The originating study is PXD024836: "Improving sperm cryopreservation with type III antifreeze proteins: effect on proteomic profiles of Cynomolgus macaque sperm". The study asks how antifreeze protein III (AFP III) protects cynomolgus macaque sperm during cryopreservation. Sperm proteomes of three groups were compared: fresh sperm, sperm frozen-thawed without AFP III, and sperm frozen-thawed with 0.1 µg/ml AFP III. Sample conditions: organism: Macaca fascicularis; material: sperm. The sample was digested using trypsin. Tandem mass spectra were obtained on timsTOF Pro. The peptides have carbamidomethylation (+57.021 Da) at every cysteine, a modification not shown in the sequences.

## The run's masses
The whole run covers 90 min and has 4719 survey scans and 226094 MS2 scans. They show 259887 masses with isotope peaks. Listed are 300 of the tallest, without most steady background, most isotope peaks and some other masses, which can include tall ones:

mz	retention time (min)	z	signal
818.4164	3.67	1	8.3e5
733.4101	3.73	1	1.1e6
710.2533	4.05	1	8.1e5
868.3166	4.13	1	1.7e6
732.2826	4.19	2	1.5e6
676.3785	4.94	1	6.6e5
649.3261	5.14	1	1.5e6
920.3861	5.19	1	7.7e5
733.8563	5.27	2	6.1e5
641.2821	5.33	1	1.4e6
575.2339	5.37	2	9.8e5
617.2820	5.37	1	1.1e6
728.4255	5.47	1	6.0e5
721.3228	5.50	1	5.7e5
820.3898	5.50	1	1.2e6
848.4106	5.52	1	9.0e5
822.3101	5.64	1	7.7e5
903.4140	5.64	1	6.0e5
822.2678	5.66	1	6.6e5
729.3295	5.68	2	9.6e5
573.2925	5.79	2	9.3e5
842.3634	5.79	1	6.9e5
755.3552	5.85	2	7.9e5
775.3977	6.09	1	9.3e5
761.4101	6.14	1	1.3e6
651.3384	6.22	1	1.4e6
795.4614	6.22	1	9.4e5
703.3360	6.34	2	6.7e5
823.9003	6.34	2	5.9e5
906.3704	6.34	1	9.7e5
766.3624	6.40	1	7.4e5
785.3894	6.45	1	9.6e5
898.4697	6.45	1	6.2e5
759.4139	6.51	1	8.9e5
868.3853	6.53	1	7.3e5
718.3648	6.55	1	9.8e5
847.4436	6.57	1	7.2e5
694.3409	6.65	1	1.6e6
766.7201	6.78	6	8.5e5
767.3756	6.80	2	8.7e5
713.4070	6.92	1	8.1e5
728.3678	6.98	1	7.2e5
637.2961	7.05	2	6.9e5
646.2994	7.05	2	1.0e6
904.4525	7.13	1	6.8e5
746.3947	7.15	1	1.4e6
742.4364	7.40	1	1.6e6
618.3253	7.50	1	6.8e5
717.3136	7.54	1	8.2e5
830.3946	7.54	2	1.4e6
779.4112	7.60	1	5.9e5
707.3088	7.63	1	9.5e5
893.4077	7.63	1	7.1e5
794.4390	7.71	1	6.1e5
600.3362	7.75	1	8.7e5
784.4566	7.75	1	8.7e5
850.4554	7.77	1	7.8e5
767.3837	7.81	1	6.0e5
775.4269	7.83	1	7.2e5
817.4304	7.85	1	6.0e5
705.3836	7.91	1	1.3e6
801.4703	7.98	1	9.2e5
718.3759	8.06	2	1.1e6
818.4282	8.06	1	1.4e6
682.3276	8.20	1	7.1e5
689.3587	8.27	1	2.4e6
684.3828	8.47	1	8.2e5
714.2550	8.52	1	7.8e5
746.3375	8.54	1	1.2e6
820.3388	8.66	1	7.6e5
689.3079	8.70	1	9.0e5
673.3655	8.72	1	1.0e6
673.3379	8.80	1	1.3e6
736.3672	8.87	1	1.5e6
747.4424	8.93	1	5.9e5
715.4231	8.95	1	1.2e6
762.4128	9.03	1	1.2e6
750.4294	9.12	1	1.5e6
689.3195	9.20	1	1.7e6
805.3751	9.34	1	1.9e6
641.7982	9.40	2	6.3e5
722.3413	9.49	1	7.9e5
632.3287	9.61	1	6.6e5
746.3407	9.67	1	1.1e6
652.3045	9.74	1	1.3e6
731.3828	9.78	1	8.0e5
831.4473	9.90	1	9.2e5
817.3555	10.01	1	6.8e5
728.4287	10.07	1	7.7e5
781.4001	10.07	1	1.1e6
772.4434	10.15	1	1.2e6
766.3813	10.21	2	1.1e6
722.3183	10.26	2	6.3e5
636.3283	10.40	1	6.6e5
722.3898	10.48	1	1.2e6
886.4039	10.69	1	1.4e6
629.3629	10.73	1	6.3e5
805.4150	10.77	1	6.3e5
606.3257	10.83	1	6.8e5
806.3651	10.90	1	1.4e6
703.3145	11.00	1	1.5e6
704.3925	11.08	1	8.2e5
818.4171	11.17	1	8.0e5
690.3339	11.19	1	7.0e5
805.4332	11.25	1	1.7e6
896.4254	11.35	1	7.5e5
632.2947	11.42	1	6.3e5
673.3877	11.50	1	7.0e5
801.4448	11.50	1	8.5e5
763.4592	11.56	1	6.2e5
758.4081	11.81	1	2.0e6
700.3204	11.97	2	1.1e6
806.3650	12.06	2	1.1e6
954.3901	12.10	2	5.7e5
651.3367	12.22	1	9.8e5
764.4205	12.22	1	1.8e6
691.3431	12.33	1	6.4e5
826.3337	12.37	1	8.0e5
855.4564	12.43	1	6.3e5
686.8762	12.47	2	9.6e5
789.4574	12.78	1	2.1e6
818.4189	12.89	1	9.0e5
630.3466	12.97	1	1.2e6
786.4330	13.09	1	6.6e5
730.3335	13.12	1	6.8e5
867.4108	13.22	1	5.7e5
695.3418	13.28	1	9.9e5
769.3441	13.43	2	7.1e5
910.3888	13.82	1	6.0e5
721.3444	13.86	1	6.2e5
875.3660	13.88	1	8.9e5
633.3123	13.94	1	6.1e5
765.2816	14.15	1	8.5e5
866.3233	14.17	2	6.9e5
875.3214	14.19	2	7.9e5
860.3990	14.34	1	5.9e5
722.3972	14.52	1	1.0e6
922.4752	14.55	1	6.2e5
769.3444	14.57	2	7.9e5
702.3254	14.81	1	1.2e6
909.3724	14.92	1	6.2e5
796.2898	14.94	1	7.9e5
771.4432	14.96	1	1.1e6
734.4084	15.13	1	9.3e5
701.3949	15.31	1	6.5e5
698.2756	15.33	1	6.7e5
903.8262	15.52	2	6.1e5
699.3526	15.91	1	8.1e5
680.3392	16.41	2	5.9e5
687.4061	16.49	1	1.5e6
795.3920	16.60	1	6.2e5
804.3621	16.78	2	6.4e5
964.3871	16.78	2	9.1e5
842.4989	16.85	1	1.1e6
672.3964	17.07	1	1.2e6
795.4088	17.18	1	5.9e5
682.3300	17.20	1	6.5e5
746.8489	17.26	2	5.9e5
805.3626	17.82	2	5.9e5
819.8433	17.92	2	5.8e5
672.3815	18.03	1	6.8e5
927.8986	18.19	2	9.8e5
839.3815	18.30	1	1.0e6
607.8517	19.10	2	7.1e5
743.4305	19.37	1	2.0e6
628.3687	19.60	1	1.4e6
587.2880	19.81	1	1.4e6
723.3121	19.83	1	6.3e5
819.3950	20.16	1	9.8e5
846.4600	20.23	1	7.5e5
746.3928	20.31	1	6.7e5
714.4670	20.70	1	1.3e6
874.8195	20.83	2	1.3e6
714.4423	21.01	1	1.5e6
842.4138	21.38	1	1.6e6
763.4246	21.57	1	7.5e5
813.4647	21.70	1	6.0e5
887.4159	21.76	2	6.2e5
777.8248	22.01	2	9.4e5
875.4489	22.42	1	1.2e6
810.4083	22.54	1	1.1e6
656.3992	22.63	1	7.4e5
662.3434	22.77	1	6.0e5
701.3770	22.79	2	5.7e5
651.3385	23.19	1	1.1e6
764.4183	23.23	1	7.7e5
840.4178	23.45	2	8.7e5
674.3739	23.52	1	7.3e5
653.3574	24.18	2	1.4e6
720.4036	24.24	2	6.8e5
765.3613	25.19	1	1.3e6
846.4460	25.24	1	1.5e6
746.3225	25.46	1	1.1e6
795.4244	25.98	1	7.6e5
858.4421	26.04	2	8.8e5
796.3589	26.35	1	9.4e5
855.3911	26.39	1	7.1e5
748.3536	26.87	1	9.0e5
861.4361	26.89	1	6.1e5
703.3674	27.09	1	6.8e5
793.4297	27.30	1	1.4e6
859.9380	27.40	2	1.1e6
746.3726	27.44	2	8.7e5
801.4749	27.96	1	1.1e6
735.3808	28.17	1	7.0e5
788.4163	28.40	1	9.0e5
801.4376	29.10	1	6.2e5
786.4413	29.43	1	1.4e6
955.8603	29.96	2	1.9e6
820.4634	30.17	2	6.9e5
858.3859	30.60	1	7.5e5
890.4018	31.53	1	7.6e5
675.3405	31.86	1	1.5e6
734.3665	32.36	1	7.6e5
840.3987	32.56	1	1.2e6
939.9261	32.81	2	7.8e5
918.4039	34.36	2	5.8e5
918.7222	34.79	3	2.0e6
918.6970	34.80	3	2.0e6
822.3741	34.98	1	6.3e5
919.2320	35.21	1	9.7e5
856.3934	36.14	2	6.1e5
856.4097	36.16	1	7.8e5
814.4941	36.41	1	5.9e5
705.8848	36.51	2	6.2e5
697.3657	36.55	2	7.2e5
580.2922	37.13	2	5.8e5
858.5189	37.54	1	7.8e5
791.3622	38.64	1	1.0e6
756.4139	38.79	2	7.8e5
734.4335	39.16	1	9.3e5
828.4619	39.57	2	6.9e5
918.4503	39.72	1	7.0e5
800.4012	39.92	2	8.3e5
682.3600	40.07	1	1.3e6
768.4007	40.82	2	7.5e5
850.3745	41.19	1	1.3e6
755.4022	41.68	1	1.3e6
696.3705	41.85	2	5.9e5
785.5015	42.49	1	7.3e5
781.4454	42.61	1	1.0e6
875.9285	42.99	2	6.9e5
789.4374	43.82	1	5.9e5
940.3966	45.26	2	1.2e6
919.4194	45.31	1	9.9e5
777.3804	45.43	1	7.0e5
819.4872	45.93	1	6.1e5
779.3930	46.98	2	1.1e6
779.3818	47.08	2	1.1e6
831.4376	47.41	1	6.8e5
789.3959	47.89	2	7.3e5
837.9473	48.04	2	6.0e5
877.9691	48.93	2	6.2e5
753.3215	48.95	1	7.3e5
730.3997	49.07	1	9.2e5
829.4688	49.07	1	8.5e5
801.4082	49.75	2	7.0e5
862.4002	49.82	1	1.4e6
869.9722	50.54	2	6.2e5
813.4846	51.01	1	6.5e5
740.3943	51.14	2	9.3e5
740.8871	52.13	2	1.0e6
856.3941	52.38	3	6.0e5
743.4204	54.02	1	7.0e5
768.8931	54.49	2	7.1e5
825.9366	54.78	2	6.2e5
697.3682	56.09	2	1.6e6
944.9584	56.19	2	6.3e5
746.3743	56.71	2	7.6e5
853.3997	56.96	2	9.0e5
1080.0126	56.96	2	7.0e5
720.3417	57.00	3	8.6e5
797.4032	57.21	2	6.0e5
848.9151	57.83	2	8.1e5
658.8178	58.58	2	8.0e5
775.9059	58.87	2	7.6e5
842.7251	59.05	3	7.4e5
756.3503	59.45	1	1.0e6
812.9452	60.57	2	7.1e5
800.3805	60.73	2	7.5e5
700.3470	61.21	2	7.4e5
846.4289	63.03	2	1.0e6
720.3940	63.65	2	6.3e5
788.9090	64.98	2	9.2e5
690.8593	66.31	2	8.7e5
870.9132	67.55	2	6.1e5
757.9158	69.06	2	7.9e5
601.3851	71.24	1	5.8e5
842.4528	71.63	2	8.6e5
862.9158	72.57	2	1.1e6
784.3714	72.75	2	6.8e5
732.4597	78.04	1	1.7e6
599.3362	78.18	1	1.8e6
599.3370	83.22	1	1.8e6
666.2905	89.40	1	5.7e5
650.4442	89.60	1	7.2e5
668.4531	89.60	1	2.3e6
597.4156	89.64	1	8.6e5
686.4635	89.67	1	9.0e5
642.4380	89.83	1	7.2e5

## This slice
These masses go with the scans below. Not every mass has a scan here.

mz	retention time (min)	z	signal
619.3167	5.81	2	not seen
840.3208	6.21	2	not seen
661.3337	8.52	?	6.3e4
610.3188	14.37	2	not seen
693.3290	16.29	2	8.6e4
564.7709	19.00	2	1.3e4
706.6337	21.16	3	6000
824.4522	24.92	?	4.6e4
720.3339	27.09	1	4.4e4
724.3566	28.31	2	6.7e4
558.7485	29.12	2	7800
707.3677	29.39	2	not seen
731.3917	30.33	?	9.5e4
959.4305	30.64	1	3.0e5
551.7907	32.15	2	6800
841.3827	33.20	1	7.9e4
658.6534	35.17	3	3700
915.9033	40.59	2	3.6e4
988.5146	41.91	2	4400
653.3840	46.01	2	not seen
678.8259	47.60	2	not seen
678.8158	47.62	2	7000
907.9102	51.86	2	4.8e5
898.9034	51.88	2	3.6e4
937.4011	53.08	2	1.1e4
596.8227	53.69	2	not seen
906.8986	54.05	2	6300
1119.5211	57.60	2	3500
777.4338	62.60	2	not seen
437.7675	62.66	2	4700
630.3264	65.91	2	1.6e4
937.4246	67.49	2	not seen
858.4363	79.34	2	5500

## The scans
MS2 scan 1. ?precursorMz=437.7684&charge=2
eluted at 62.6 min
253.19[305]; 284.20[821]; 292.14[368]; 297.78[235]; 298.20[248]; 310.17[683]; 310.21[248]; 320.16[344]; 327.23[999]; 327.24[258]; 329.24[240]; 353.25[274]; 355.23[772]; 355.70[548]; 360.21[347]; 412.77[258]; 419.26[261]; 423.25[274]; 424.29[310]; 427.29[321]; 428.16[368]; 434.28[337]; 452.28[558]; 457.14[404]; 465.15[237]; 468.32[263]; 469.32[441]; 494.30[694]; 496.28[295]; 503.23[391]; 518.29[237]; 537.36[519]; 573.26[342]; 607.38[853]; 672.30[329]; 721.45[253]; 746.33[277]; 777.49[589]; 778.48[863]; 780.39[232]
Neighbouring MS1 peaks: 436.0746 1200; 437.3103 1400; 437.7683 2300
Peak labels:
310.17  y2 +YK
423.25  y3 +L
494.30  y4 +A
607.38  y5 +L
777.49  y7 +GI
452.28  b5
434.28  b5-H2O
424.29  a5
284.20  int(GIL)
355.23  int(GILA)
Possible identities:
  PGILALYK	99%

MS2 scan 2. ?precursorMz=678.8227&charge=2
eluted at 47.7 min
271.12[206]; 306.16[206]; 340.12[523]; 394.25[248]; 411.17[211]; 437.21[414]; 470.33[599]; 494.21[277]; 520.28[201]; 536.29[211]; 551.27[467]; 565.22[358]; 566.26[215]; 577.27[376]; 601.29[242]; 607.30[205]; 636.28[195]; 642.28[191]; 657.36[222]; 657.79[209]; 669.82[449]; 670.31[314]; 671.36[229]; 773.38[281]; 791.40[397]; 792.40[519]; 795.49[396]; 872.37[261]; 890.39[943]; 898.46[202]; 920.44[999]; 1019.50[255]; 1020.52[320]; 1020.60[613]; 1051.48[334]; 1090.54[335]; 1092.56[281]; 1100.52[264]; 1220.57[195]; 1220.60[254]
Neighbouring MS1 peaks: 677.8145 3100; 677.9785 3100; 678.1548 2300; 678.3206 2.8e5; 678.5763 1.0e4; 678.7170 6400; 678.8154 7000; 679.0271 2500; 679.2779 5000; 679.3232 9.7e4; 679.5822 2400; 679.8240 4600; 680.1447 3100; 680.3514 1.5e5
Peak labels:
306.16  y2 +MR
577.27  y5 +AAE
791.40  y7 +LT
920.44  y8 +E
1019.50  y9 +V
1090.54  y10 +A
437.21  b4
566.26  b5 +E
1051.48  b10
773.38  y7-H2O
601.29  y11-H2O++
669.82  precursor-H2O++
670.31  precursor-NH3++
Possible identities:
  HEAVELTAAEMR	75%

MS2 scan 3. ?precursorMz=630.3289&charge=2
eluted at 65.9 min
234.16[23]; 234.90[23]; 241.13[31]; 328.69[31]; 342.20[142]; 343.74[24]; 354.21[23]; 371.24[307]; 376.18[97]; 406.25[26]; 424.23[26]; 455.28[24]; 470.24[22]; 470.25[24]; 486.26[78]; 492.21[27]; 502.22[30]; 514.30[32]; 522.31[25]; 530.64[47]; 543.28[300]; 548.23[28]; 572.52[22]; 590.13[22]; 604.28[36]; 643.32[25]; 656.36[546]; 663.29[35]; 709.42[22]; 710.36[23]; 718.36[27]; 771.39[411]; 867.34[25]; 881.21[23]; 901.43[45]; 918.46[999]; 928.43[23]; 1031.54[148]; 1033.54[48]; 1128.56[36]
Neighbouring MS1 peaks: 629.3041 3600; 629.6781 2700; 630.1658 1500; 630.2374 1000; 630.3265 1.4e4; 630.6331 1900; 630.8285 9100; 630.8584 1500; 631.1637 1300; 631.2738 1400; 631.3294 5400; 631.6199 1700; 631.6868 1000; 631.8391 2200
Peak labels:
371.24  y3 +PVR
486.26  y4 +D
543.28  y5 +G
656.36  y6 +L
328.69  y6++
771.39  y7 +D
918.46  y8 +F
1031.54  y9 +I
342.20  b3 +DLI
604.28  b5 +FD
354.21  y3-NH3
901.43  y8-NH3
376.18  int(IFD)
Possible identities:
  DLIFDLGDPVR	99%

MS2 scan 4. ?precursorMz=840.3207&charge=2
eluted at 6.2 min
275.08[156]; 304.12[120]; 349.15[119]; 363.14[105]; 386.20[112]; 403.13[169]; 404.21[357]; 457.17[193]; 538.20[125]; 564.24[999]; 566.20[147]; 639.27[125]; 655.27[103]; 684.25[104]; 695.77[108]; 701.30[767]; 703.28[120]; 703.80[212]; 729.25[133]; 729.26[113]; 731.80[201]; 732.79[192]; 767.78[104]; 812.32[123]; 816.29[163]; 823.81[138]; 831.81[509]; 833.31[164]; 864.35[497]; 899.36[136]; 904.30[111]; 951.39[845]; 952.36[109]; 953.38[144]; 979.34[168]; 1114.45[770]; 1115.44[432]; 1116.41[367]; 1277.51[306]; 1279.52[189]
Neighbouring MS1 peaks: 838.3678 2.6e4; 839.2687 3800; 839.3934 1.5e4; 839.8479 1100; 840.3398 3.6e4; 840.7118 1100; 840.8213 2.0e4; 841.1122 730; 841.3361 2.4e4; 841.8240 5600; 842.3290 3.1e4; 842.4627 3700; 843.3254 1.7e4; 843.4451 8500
Peak labels:
404.21  y3 +QEK
564.24  y4 +C
701.30  y5 +H
864.35  y6 +Y
951.39  y7 +S
1114.45  y8 +Y
1277.51  y9 +Y
639.27  y9++
703.28  y10++ +Q
731.80  y11++ +G
275.08  b3 +GCG
403.13  b4 +Q
566.20  b5 +Y
729.26  b6 +Y
816.29  b7 +S
979.34  b8 +Y
1116.41  b9 +H
386.20  y3-H2O
831.81  precursor-NH3++
Possible identities:
  GCGQYYSYHCQEK	99%

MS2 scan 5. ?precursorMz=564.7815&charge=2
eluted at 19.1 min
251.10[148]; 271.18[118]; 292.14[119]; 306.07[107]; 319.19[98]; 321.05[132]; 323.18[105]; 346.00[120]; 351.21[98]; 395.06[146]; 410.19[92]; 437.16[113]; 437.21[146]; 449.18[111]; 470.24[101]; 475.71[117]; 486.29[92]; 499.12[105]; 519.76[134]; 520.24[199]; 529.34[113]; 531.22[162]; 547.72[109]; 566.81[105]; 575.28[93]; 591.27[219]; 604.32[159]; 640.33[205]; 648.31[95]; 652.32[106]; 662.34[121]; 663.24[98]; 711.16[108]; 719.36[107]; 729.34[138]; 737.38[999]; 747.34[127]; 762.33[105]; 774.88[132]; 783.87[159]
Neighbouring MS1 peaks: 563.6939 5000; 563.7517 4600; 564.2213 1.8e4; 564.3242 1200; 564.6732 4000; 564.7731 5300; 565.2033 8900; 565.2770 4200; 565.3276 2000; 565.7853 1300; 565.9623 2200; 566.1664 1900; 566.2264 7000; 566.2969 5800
Peak labels:
640.33  y6
737.38  y7 +P
251.10  a2
437.21  int(HLDA)
Possible identities:
  DYLPGHLDAK	60%

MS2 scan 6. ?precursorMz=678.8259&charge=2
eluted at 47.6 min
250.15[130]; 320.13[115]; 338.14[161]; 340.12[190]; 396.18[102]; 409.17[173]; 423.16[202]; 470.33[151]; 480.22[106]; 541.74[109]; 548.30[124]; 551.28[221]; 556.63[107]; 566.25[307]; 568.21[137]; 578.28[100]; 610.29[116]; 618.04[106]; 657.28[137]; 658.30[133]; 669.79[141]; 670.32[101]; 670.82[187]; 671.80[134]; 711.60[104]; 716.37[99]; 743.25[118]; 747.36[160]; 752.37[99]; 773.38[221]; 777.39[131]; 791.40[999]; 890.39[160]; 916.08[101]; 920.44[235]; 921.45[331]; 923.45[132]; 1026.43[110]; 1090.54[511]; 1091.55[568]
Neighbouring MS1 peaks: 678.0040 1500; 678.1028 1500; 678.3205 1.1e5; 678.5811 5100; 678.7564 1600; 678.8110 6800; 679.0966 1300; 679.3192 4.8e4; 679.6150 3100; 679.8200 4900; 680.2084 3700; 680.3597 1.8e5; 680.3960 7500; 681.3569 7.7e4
Peak labels:
791.40  y7
920.44  y8 +E
1090.54  y10 +AV
610.29  y11++ +E
338.14  b3 +HEA
566.25  b5 +VE
773.38  y7-H2O
320.13  b3-H2O
670.32  precursor-NH3++
1091.55  y10 13C
Possible identities:
  HEAVELTAAEMR	80%

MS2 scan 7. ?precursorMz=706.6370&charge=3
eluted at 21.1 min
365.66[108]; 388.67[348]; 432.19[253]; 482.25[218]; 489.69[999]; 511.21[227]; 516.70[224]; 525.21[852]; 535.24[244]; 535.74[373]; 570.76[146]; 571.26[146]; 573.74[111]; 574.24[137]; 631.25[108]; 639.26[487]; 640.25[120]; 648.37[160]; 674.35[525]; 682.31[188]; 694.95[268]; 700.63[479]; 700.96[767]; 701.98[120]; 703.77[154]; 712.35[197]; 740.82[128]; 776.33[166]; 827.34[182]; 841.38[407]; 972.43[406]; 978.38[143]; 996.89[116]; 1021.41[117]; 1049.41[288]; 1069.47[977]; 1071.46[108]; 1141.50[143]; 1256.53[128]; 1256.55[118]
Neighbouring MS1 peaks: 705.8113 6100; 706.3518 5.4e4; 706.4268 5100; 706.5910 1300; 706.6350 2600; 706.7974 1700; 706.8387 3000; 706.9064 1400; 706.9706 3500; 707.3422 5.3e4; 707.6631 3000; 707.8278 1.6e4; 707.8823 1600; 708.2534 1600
Peak labels:
482.25  y4
712.35  y6 +TE
841.38  y7 +E
972.43  y8 +M
1069.47  y9 +P
535.24  y9++
570.76  y10++ +A
432.19  b8++
978.38  b9 +D
489.69  b9++
1049.41  b10 +A
525.21  b10++
573.74  b11++ +P
639.26  b12++ +M
703.77  b13++ +E
640.25  b6-NH3
776.33  b7-H2O
388.67  b7-H2O++
516.70  b10-NH3++
700.63  precursor-H2O+++
700.96  precursor-NH3+++
571.26  y10++ 13C
Possible identities:
  QNLEGDHS[-18.0106]DAPMETETSFK	25%
  QNLEGDHSD[-18.0106]APMETETSFK	20%
  QNLEGD[-18.0106]HSDAPMETETSFK	20%
  QNLE[-18.0106]GDHSDAPMETETSFK	15%

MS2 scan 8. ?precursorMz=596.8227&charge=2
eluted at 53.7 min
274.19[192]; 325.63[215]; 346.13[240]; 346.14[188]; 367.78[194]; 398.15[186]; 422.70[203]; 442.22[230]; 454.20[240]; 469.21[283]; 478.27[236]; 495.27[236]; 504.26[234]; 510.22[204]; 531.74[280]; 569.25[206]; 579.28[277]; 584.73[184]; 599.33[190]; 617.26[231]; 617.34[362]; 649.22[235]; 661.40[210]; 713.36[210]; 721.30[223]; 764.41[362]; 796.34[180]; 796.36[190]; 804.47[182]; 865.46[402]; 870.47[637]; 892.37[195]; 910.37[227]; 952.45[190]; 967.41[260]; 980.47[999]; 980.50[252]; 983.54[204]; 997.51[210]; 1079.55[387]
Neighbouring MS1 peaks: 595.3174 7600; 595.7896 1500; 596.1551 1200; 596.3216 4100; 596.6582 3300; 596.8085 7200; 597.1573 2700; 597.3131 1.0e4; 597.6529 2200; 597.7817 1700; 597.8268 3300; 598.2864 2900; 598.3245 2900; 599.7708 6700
Peak labels:
504.26  y4
617.34  y5 +L
764.41  y6 +F
865.46  y7 +T
980.50  y8 +D
1079.55  y9 +V
599.33  y5-H2O
Possible identities:
  LVDTFLEDIK	99%

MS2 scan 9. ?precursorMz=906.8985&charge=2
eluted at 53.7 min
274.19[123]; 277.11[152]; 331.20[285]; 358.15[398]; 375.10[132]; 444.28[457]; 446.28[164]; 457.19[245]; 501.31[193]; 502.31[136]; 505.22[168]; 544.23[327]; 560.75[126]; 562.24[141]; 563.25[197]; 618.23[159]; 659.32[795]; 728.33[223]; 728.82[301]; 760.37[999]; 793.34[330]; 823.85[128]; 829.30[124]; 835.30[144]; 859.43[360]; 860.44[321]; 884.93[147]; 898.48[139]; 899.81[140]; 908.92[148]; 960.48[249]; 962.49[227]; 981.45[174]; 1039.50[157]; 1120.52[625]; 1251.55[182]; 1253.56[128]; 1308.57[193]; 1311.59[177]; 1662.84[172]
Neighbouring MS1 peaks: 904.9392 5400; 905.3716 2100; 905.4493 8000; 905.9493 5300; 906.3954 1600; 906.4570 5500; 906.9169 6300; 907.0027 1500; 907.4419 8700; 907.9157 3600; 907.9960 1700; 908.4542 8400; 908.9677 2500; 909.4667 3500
Peak labels:
274.19  y2 +VR
331.20  y3 +G
444.28  y4 +I
501.31  y5 +G
1251.55  y11
1308.57  y12 +G
728.33  y13++ +F
358.15  b3 +EVE
505.22  b4 +F
562.24  b5 +G
544.23  b5-H2O
Possible identities:
  EVEFGM[+15.9949]CT[-18.0106]VTCGIGVR	20%
  EVEFGM[+15.9949]CTVT[-18.0106]CGIGVR	20%

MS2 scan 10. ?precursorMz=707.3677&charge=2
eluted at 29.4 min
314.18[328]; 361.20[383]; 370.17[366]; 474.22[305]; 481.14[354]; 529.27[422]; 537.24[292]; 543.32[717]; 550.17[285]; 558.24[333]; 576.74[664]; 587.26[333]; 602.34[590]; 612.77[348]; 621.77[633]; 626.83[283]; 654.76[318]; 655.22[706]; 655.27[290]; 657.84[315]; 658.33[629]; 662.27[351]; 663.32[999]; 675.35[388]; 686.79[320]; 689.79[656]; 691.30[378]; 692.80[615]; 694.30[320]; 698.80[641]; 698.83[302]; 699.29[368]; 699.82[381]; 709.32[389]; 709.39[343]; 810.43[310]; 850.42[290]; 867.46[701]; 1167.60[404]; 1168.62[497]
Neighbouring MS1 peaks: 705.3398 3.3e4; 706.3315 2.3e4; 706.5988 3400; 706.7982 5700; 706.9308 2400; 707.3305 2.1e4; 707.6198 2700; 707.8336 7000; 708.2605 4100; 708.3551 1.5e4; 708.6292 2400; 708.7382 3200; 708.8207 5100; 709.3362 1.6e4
Peak labels:
361.20  y3 +DVK
602.34  y5 +LQ
867.46  y7 +QH
1167.60  y10 +NSV
657.84  y11++ +F
675.35  b6
850.42  y7-NH3
529.27  b5-H2O
Possible identities:
  VFNSVQHLQDVK	99%

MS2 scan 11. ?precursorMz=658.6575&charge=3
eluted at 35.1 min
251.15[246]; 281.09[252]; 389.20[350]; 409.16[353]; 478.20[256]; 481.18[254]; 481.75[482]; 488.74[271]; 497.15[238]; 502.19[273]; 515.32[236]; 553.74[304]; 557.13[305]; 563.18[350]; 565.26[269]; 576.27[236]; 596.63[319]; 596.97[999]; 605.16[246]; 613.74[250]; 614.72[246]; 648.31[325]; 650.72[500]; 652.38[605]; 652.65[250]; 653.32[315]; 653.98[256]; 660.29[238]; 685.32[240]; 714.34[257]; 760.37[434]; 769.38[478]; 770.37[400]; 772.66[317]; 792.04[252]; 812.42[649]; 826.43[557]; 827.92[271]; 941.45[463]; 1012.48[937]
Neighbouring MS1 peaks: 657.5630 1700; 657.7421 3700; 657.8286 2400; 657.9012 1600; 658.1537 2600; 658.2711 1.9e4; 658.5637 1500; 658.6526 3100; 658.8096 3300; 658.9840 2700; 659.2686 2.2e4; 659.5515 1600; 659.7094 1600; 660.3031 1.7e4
Peak labels:
515.32  y4
652.38  y5 +H
812.42  y6 +C
941.45  y7 +E
1012.48  y8 +A
769.38  y12++
596.63  y14+++ +HL
565.26  b5
481.75  b8++ +FLH
760.37  y12-H2O++
652.65  precursor-H2O+++
Possible identities:
  ADHLQFLHAECHNIIR	90%

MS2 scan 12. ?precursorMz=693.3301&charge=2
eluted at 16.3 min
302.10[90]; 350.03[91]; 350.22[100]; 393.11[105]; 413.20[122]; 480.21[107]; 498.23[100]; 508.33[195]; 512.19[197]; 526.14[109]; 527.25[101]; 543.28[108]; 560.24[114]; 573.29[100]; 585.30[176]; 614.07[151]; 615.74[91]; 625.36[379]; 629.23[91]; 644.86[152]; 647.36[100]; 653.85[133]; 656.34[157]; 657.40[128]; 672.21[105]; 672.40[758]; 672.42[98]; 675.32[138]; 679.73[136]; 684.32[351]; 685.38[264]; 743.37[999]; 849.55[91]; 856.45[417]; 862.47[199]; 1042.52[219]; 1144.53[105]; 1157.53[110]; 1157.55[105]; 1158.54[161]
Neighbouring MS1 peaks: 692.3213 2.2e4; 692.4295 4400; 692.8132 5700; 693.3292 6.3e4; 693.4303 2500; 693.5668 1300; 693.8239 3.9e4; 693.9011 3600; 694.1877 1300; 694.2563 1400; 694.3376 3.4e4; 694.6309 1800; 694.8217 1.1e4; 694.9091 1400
Peak labels:
585.30  y5
656.34  y6 +A
743.37  y7 +S
856.45  y8 +I
1042.52  y10 +GE
1157.55  y11 +D
512.19  b5-H2O
684.32  precursor-H2O++
302.10  int(DGE)
Possible identities:
  EVDGEISASHVSR	90%

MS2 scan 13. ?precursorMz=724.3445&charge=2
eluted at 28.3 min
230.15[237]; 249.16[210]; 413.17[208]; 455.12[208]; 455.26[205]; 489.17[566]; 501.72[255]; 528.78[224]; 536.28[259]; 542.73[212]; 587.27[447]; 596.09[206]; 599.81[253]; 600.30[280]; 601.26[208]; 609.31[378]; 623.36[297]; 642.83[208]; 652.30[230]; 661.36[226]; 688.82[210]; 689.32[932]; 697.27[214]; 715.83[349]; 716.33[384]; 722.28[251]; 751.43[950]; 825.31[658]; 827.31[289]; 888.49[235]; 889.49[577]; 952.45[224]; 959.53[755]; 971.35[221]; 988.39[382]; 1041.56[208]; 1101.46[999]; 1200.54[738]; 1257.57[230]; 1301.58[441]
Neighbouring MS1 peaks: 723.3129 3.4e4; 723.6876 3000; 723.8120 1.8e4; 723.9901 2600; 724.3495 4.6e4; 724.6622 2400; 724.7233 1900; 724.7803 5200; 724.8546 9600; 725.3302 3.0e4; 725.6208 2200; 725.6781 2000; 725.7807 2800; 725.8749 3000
Peak labels:
623.36  y5
751.43  y6 +Q
888.49  y7 +H
959.53  y8 +A
688.82  y11++ +CEQ
489.17  b4
697.27  b6 +AH
825.31  b7 +Q
413.17  b7++
988.39  b8 +Y
1101.46  b9 +L
1200.54  b10 +V
1301.58  b11 +T
230.15  y2-H2O
599.81  y10-H2O++
600.30  y10-NH3++
971.35  b8-NH3
542.73  b9-NH3++
715.83  precursor-NH3++
716.33  precursor-NH3++ 13C
Possible identities:
  ACEQAHQYLVTK	99%

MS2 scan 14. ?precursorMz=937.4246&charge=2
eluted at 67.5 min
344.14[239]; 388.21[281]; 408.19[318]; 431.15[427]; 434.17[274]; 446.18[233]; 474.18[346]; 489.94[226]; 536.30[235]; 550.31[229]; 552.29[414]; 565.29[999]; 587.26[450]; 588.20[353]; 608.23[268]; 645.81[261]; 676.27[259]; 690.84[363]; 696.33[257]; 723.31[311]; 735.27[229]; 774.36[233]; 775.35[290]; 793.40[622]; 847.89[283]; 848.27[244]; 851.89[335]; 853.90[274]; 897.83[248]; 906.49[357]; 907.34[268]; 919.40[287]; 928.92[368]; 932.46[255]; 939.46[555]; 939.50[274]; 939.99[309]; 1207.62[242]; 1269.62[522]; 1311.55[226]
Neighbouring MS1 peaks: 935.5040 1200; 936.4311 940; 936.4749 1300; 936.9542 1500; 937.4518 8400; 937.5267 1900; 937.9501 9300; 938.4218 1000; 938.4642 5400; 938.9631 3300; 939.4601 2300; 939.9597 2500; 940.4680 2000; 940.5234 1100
Peak labels:
565.29  y5
793.40  y7 +DL
906.49  y8 +L
1269.62  y11 +FES
851.89  y15++
434.17  b4
588.20  b6-NH3
735.27  b7-NH3
928.92  precursor-NH3++
Possible identities:
  GNFDGNFESLDLAEFAK	90%

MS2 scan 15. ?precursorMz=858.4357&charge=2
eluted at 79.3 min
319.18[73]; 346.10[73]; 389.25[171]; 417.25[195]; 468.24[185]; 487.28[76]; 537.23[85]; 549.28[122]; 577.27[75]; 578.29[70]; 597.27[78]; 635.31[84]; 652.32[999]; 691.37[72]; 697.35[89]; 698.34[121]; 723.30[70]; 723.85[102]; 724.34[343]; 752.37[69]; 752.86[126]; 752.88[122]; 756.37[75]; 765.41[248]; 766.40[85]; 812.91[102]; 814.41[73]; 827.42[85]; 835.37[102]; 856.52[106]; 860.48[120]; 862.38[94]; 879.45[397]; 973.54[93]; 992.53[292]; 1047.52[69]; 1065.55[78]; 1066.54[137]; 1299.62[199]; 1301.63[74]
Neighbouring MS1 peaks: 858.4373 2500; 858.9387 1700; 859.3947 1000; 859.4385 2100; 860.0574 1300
Peak labels:
468.24  y4
652.32  y6 +PS
765.41  y7 +L
879.45  y8 +N
992.53  y9 +L
1299.62  y11 +CF
723.85  y12++ +F
752.37  y13++ +G
417.25  b4
577.27  b5 +C
724.34  b6 +F
635.31  y6-NH3
1047.52  b9-NH3
389.25  a4
549.28  a5
752.88  y13++ 13C
Possible identities:
  VLGFCFLNLPSSFSK	99%

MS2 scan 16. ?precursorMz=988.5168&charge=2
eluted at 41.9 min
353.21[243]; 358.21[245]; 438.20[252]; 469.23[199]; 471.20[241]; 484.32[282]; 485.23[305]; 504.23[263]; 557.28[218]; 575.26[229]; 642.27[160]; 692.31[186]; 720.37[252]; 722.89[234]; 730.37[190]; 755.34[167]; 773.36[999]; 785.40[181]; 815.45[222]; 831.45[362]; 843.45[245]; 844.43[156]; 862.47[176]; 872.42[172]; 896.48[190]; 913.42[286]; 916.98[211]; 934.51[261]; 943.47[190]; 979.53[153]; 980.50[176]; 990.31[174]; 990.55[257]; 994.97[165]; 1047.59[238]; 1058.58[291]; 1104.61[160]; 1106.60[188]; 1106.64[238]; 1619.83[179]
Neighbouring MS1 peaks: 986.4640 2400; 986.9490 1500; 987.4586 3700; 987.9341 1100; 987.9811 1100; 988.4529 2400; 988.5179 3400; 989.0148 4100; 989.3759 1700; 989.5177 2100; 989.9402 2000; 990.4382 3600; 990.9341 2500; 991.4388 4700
Peak labels:
358.21  y4
720.37  y7 +PHQ
934.51  y9 +TL
1047.59  y10 +L
1104.61  y11 +G
773.36  b8
642.27  b7-H2O
Possible identities:
  SVEESAGLVGLTLPHQPGGK	90%

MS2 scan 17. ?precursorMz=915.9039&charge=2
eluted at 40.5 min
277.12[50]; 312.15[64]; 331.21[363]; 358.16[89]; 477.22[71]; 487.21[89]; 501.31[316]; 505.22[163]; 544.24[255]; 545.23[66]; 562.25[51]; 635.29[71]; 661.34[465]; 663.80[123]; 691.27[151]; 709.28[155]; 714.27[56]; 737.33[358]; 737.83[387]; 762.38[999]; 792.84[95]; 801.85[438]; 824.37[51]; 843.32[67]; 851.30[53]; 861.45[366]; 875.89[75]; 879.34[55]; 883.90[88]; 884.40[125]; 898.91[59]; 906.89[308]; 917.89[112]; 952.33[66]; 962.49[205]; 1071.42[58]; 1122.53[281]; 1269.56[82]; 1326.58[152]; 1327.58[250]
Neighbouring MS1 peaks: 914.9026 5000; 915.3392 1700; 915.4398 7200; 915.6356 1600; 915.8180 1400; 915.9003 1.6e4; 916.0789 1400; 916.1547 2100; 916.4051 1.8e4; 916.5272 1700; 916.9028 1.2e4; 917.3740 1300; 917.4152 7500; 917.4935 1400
Peak labels:
331.21  y3 +GVR
501.31  y5 +GI
661.34  y6 +C
762.38  y7 +T
861.45  y8 +V
962.49  y9 +T
1122.53  y10 +C
1269.56  y11 +M[+15.9949]
635.29  y11++
1326.58  y12 +G
663.80  y12++
737.33  y13++ +F
801.85  y14++ +E
358.16  b3 +EVE
505.22  b4 +F
562.25  b5 +G
709.28  b6 +M[+15.9949]
792.84  y14-H2O++
487.21  b4-H2O
544.24  b5-H2O
691.27  b6-H2O
851.30  b7-H2O
952.33  b8-H2O
883.90  precursor-CH4SO++
906.89  precursor-H2O++
277.12  int(EF)
737.83  y13++ 13C
884.40  precursor-CH4SO++ 13C
Possible identities:
  EVEFGM[+15.9949]CTVTCGIGVR	99%

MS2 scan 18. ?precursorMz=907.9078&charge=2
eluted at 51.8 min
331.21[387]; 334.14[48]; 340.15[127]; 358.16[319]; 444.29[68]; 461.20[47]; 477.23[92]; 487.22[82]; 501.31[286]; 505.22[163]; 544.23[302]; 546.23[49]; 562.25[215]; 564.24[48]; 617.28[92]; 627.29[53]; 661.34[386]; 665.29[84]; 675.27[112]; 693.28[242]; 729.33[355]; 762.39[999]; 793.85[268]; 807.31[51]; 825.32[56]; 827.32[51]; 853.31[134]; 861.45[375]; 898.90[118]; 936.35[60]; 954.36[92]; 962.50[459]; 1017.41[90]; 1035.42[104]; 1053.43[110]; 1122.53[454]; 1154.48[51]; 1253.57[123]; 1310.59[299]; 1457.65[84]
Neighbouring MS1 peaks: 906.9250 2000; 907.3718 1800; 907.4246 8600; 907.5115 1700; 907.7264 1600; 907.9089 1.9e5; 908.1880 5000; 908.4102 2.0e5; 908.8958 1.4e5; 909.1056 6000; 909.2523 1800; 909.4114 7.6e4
Compared with scan 17, the neutral mass is about 15.99 Da lighter. Shared peaks include scan 17's b5, y3, y5, y6, y7, y8, y9 and y10. Shifted by that mass, divided by the ion's charge: that scan's b6 to 693.28, y11 to 1253.57, y11++ to 627.29, y12 to 1310.59, y13++ to 729.33.
Peak labels:
331.21  y3 +GVR
444.29  y4 +I
501.31  y5 +G
661.34  y6 +C
762.39  y7 +T
861.45  y8 +V
962.50  y9 +T
1122.53  y10 +C
1253.57  y11 +M
627.29  y11++
1310.59  y12 +G
1457.65  y13 +F
729.33  y13++
793.85  y14++ +E
358.16  b3 +EVE
505.22  b4 +F
562.25  b5 +G
693.28  b6 +M
853.31  b7 +C
954.36  b8 +T
1053.43  b9 +V
1154.48  b10 +T
340.15  b3-H2O
487.22  b4-H2O
544.23  b5-H2O
675.27  b6-H2O
936.35  b8-H2O
1035.42  b9-H2O
477.23  a4
665.29  a6
825.32  a7
898.90  precursor-H2O++
334.14  int(EFG)
Possible identities:
  EVEFGMCTVTCGIGVR	99%

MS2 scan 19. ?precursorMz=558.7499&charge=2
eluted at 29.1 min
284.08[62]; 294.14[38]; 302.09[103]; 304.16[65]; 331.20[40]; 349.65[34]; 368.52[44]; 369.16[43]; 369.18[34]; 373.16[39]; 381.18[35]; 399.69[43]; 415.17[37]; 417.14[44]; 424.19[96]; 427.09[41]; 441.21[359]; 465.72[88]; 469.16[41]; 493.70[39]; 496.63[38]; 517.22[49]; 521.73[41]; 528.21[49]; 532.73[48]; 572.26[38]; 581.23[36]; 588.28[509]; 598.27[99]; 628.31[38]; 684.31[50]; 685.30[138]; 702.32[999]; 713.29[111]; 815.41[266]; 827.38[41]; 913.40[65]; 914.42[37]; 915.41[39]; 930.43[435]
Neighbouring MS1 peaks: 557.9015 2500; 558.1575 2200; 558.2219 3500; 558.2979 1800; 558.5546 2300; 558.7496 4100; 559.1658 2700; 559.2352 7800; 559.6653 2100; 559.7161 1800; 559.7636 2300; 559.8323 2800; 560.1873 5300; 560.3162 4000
Peak labels:
304.16  y2 +ER
441.21  y3 +H
588.28  y4 +F
702.32  y5 +N
815.41  y6 +L
930.43  y7 +D
465.72  y7++
302.09  b3 +GED
415.17  b4 +L
424.19  y3-NH3
684.31  y5-H2O
685.30  y5-NH3
399.69  y6-NH3++
913.40  y7-NH3
521.73  y8-NH3++
284.08  b3-H2O
528.21  int(NFHE)
Possible identities:
  GEDLNFHER	99%

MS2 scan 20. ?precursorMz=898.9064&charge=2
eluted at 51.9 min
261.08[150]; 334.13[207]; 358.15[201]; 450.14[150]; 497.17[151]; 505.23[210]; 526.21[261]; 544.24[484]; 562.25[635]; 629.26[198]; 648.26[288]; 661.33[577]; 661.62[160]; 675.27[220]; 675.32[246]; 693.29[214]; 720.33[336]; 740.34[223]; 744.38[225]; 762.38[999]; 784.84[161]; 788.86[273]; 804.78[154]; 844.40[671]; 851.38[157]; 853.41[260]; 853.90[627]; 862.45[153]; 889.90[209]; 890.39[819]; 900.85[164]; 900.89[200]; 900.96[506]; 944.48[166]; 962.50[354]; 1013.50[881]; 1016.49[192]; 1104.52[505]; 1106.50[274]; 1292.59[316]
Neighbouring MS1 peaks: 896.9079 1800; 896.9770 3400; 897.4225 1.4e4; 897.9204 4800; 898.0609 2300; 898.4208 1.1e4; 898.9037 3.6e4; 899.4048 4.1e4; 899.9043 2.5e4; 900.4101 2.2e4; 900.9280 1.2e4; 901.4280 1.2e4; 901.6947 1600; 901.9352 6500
Relative to scan 18, this peptide measures about 18.00 Da lighter. Recurring here: that scan's b3, b4, b5, b6, y6 and y7. Shifted by that mass, divided by the ion's charge: that scan's y9 to 944.48, y10 to 1104.52, y12 to 1292.59, y13++ to 720.33, y14++ to 784.84.
Peak labels:
661.33  y6
762.38  y7 +T
944.48  y9 +T[-18.0106]V
1104.52  y10 +C
1292.59  y12 +GM
720.33  y13++ +F
784.84  y14++ +E
358.15  b3 +EVE
505.23  b4 +F
562.25  b5 +G
693.29  b6 +M
744.38  y7-H2O
544.24  b5-H2O
675.27  b6-H2O
889.90  precursor-H2O++
890.39  precursor-NH3++
Possible identities:
  EVEFGMCT[-18.0106]VTCGIGVR	85%

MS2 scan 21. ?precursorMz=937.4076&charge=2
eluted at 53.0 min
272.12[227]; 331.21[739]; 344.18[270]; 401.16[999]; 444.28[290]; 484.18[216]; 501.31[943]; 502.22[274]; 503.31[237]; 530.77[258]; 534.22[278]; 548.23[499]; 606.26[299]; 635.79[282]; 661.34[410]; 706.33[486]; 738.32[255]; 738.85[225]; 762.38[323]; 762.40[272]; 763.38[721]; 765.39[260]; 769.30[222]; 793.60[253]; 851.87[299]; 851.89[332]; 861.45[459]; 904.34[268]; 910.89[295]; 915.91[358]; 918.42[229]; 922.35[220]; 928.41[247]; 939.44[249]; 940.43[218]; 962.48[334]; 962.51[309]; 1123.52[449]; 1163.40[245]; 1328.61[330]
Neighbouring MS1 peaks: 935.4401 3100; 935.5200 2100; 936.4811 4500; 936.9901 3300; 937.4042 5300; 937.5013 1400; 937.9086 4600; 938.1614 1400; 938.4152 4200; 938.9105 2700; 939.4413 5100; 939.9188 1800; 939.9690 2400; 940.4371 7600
Against scan 17, the neutral mass is about 43.01 Da heavier. The peaks in common include that scan's y3, y5, y6, y7, y8 and y9. Shifted by that mass: scan 17's b3 to 401.16, b4 to 548.23.
Peak labels:
331.21  y3 +GVR
444.28  y4 +I
501.31  y5 +G
661.34  y6 +C
762.40  y7 +T
861.45  y8 +V
962.51  y9 +T
272.12  b2 +[+43.0058]-EV
401.16  b3 +E
548.23  b4 +F
928.41  precursor-H2O++
Possible identities:
  [+43.0058]-EVEFGM[+15.9949]CTVTCGIGVR	90%

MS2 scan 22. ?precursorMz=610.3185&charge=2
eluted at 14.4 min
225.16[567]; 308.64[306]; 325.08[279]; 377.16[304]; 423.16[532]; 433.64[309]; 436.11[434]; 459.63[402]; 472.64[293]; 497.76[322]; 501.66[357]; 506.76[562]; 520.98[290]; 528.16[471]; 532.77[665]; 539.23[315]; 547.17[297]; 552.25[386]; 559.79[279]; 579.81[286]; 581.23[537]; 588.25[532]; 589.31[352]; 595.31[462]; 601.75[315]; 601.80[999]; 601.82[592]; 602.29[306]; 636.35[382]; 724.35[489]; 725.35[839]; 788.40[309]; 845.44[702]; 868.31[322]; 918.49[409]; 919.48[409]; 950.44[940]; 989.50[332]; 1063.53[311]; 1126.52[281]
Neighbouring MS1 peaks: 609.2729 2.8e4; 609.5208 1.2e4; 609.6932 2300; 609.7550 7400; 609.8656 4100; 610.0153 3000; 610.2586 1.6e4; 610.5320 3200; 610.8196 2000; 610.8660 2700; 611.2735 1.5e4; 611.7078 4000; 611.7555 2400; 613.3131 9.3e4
Peak labels:
950.44  y8
1063.53  y9 +I
788.40  b6
601.80  precursor-NH3++
Possible identities:
  RIPEEYSLGR	90%

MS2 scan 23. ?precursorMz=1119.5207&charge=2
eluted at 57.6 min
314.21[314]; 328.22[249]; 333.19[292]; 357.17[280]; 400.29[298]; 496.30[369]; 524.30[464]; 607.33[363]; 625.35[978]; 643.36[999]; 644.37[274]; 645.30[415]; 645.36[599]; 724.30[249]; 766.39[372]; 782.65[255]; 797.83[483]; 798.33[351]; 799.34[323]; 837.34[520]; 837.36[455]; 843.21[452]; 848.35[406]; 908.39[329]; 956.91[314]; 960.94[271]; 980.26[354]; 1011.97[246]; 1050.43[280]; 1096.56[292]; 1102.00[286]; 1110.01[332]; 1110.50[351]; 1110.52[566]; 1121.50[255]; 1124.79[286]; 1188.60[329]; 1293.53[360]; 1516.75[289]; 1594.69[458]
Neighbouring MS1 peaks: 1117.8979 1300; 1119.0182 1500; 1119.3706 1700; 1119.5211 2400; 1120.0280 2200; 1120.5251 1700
Peak labels:
333.19  y2 +WK
837.36  y6
1121.50  y9 +AVN
1293.53  y11 +GD
1594.69  y14 +PGF
797.83  y14++
848.35  y15++ +T
1011.97  y18++ +IVD
328.22  b3 +LTI
643.36  b6 +VDT
524.30  b5-H2O
625.35  b6-H2O
1110.01  precursor-H2O++
1110.52  precursor-NH3++
314.21  int(TIV)
Possible identities:
  LTIVDTPGFGDAVNNTECWK via the M+1 peak	90%

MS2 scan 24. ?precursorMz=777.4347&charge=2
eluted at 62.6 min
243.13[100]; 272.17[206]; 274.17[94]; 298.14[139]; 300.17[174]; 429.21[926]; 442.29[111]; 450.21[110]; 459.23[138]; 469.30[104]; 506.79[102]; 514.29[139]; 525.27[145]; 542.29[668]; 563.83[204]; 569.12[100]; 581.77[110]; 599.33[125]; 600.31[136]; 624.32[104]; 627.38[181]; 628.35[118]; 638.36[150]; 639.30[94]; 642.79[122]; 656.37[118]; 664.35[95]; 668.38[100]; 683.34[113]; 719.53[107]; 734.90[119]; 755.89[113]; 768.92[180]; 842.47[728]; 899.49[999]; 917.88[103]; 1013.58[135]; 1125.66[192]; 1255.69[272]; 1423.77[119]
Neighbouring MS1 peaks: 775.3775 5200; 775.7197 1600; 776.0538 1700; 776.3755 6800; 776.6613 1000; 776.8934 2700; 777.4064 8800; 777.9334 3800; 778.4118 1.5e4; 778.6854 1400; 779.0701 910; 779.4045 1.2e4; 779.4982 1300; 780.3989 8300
Peak labels:
842.47  y8
899.49  y9 +G
506.79  y10++ +L
1125.66  y11 +L
300.17  b2 +WL
429.21  b3 +E
542.29  b4 +L
272.17  a2
768.92  precursor-NH3++
243.13  int(LE)
Possible identities:
  WLELLGPNNSLVAK	85%

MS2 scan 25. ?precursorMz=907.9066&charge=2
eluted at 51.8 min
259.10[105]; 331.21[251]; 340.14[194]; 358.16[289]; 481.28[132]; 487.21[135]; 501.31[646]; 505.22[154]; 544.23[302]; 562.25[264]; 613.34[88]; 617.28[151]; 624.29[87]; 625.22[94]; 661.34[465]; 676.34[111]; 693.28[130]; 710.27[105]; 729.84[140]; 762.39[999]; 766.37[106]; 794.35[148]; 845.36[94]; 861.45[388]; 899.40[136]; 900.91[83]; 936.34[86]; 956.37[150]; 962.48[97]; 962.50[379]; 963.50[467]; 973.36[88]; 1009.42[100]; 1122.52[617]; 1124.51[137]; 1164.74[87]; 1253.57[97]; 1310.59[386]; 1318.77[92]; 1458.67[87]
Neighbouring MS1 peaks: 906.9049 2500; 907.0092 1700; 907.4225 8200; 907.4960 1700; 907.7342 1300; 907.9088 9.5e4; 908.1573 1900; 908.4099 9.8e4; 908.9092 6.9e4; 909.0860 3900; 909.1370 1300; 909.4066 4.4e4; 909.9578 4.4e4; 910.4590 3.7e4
The same precursor as scan 18 and at about the same time. The peaks in common include that scan's y5, y6, y7, y8, y9, y10, y11 and y12.
Peak labels:
331.21  y3 +GVR
501.31  y5 +GI
661.34  y6 +C
762.39  y7 +T
861.45  y8 +V
962.50  y9 +T
1122.52  y10 +C
1253.57  y11 +M
1310.59  y12 +G
358.16  b3 +EVE
505.22  b4 +F
562.25  b5 +G
693.28  b6 +M
340.14  b3-H2O
487.21  b4-H2O
544.23  b5-H2O
936.34  b8-H2O
899.40  precursor-NH3++
Possible identities:
  EVEFGMCTVTCGIGVR	99%

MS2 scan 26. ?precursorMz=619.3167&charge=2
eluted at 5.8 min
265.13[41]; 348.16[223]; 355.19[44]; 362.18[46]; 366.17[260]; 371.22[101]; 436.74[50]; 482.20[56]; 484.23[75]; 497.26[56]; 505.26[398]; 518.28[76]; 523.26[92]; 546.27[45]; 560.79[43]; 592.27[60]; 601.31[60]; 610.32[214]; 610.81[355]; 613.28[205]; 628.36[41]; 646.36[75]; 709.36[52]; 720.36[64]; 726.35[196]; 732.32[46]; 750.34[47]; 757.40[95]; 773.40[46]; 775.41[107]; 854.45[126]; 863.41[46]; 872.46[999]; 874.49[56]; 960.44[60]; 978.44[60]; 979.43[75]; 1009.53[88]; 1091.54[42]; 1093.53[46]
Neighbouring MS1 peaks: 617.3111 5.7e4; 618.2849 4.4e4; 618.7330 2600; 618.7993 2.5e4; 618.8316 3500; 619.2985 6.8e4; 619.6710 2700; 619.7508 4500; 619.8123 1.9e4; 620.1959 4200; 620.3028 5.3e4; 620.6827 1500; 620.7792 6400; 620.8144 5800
Peak labels:
518.28  y4
646.36  y5 +K
775.41  y6 +E
872.46  y7 +P
436.74  y7++
1009.53  y8 +H
505.26  y8++
366.17  b3 +EVH
592.27  b5 +PE
720.36  b6 +K
978.44  b8 +EE
1091.54  b9 +L
546.27  b9++
371.22  y3-H2O
628.36  y5-H2O
757.40  y6-H2O
854.45  y7-H2O
348.16  b3-H2O
960.44  b8-H2O
610.32  precursor-H2O++
610.81  precursor-NH3++
355.19  int(PEK)
613.28  int(PEKEE)
726.35  int(PEKEEL)
Possible identities:
  EVHPEKEELK	99%

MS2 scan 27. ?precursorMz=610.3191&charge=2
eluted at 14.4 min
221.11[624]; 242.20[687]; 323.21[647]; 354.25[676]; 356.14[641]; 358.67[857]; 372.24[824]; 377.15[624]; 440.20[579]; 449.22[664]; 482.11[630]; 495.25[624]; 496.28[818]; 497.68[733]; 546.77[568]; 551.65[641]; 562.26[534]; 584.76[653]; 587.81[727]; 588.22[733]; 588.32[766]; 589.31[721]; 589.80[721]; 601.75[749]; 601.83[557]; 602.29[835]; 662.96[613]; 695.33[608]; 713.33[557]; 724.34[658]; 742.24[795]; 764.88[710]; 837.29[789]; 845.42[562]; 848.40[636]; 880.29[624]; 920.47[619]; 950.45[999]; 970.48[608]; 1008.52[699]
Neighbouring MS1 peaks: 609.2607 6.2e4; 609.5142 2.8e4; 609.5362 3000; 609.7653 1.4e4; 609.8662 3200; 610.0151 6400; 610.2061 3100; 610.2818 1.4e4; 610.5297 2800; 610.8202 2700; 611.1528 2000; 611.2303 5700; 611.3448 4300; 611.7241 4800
Peak labels:
950.45  y8
970.48  b8-H2O
242.20  a2
Possible identities:
  RIPEEYSLGR	60%

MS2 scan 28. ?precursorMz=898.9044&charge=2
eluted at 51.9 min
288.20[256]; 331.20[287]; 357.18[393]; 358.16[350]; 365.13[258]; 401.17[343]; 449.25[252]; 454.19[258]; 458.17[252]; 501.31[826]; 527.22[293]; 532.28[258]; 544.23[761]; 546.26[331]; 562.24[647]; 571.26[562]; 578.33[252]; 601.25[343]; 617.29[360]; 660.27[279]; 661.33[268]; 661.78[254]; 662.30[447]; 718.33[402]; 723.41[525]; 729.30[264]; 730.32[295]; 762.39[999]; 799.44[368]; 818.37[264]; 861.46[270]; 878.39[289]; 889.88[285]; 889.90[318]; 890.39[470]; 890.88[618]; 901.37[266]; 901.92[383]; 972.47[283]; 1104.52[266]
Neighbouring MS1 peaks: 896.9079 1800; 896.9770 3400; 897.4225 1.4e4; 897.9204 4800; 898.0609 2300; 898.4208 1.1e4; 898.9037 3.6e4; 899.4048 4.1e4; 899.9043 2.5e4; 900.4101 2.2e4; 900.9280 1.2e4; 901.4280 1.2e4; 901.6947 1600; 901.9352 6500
The same precursor as scan 20 and at about the same time. The peaks in common include that scan's b3, b5, y6, y7 and y10.
Peak labels:
331.20  y3 +GVR
501.31  y5 +GI
661.33  y6 +C
762.39  y7 +T
861.46  y8 +V
1104.52  y10 +CT[-18.0106]
358.16  b3 +EVE
562.24  b5 +FG
544.23  b5-H2O
889.90  precursor-H2O++
890.39  precursor-NH3++
Possible identities:
  EVEFGMCT[-18.0106]VTCGIGVR	90%

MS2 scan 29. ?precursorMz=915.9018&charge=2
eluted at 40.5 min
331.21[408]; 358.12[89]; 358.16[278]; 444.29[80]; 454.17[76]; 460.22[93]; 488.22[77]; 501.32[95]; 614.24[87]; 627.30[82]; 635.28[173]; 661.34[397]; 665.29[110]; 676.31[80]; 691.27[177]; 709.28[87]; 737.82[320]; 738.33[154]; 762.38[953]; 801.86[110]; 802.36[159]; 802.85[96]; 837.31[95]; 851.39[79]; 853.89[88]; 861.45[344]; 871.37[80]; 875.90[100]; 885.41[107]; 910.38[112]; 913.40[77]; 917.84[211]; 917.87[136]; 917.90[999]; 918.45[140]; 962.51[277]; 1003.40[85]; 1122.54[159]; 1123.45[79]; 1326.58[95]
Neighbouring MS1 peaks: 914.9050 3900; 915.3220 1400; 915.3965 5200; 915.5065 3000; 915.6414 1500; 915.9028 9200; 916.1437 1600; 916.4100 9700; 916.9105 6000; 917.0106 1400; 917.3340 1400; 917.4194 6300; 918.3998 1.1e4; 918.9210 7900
Same precursor as scan 17 and at about the same time. Shared peaks include that scan's y6, y7, y8, y9, y10, y11++, y12 and y14++.
Peak labels:
331.21  y3 +GVR
444.29  y4 +I
501.32  y5 +G
661.34  y6 +C
762.38  y7 +T
861.45  y8 +V
962.51  y9 +T
1122.54  y10 +C
635.28  y11++ +M[+15.9949]
1326.58  y12 +G
801.86  y14++ +EF
851.39  y15++ +V
358.16  b3 +EVE
709.28  b6 +FGM[+15.9949]
691.27  b6-H2O
802.36  y14++ 13C
Possible identities:
  EVEFGM[+15.9949]CTVTCGIGVR	99%

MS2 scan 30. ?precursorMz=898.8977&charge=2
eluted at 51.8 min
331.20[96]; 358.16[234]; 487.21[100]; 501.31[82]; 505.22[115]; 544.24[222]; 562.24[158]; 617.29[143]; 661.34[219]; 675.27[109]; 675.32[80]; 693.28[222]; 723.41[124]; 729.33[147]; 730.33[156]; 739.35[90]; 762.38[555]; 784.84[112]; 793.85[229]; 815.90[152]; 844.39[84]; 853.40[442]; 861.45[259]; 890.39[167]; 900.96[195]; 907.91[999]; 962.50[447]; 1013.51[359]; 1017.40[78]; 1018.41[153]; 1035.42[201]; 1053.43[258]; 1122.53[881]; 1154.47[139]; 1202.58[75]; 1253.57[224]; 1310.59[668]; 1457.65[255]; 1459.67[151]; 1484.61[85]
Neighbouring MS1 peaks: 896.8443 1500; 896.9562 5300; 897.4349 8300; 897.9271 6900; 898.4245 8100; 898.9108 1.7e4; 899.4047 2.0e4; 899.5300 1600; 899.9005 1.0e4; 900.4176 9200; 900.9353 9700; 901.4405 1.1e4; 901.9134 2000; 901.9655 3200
Relative to scan 25, this peptide measures about 18.02 Da lighter. The peaks in common include that scan's y5, y6, y7, y8, y9, y10, y11 and y12. Shifted by that mass: that scan's b4 to 487.21, b5 to 544.24, b6 to 675.27.
Peak labels:
331.20  y3 +GVR
501.31  y5 +GI
661.34  y6 +C
762.38  y7 +T
861.45  y8 +V
962.50  y9 +T
1122.53  y10 +C
1253.57  y11 +M
1310.59  y12 +G
1457.65  y13 +F
729.33  y13++
793.85  y14++ +E
487.21  b4
544.24  b5 +G
675.27  b6 +M
1035.42  b9 +CTV
784.84  y14-H2O++
1017.40  b9-H2O
890.39  precursor-NH3++
Possible identities:
  [-18.0106]-EVEFGMCTVTCGIGVR	65%

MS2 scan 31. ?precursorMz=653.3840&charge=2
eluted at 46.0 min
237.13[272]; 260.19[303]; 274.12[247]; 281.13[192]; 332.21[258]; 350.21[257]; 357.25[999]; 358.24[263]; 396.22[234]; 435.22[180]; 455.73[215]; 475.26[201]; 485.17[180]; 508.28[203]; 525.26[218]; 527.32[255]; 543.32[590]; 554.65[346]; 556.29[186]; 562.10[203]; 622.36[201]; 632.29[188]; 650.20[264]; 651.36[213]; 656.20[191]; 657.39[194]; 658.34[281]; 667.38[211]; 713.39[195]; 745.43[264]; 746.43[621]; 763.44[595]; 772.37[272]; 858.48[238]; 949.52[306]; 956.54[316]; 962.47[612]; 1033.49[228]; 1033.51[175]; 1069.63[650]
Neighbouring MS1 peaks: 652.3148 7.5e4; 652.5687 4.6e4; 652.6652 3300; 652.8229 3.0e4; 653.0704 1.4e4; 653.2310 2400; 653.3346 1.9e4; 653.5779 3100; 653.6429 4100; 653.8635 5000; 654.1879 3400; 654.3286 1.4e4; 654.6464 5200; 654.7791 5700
Peak labels:
260.19  y2 +LK
357.25  y3 +P
543.32  y4 +W
956.54  y8
1069.63  y9 +L
237.13  b2 +HV
350.21  b3 +L
763.44  b7
949.52  b8 +W
475.26  b8++
332.21  b3-H2O
745.43  b7-H2O
Possible identities:
  HVLVNSIWPLK	99%

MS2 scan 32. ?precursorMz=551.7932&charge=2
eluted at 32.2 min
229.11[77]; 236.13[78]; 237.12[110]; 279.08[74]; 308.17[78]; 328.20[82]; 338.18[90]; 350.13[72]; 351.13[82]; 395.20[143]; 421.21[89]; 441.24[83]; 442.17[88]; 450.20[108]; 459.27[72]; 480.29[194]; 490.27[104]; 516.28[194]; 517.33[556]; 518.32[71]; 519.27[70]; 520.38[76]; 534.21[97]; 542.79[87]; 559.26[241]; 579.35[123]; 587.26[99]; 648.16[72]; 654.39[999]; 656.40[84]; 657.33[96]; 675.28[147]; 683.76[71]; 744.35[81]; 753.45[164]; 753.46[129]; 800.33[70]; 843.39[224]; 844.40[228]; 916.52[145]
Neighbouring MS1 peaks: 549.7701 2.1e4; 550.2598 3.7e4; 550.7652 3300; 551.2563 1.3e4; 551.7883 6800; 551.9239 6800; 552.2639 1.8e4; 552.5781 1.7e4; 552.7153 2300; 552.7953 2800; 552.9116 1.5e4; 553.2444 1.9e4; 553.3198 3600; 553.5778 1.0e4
Peak labels:
517.33  y5
654.39  y6 +H
753.46  y7 +V
916.52  y8 +Y
516.28  y9++ +D
350.13  b3 +ADY
843.39  b8
542.79  precursor-H2O++
844.40  b8 13C
Possible identities:
  ADYVHSLGLK	99%

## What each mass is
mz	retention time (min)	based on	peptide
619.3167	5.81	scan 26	EVHPEKEELK
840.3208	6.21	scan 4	GCGQYYSYHCQEK
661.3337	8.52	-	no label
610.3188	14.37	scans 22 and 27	RIPEEYSLGR
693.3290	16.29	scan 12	EVDGEISASHVSR
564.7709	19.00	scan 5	DYLPGHLDAK (uncertain)
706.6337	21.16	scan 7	QNLEGDHS[-18.0106]DAPMETETSFK (site uncertain)
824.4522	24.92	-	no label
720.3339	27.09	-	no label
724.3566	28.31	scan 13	ACEQAHQYLVTK
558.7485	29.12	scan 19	GEDLNFHER
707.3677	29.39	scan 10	VFNSVQHLQDVK
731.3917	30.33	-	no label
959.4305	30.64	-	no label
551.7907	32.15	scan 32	ADYVHSLGLK
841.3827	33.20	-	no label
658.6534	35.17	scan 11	ADHLQFLHAECHNIIR
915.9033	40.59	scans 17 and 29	EVEFGM[+15.9949]CTVTCGIGVR
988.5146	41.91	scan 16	SVEESAGLVGLTLPHQPGGK
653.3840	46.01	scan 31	HVLVNSIWPLK
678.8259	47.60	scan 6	HEAVELTAAEMR (uncertain)
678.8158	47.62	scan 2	HEAVELTAAEMR (uncertain)
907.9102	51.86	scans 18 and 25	EVEFGMCTVTCGIGVR
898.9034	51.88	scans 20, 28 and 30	EVEFGMCT[-18.0106]VTCGIGVR
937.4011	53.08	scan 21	[+43.0058]-EVEFGM[+15.9949]CTVTCGIGVR
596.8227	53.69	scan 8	LVDTFLEDIK
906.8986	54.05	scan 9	EVEFGM[+15.9949]CT[-18.0106]VTCGIGVR (only a guess)
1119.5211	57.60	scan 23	LTIVDTPGFGDAVNNTECWK via the M+1 peak
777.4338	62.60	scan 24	WLELLGPNNSLVAK
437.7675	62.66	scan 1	PGILALYK
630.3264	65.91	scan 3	DLIFDLGDPVR
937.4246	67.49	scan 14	GNFDGNFESLDLAEFAK
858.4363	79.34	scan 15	VLGFCFLNLPSSFSK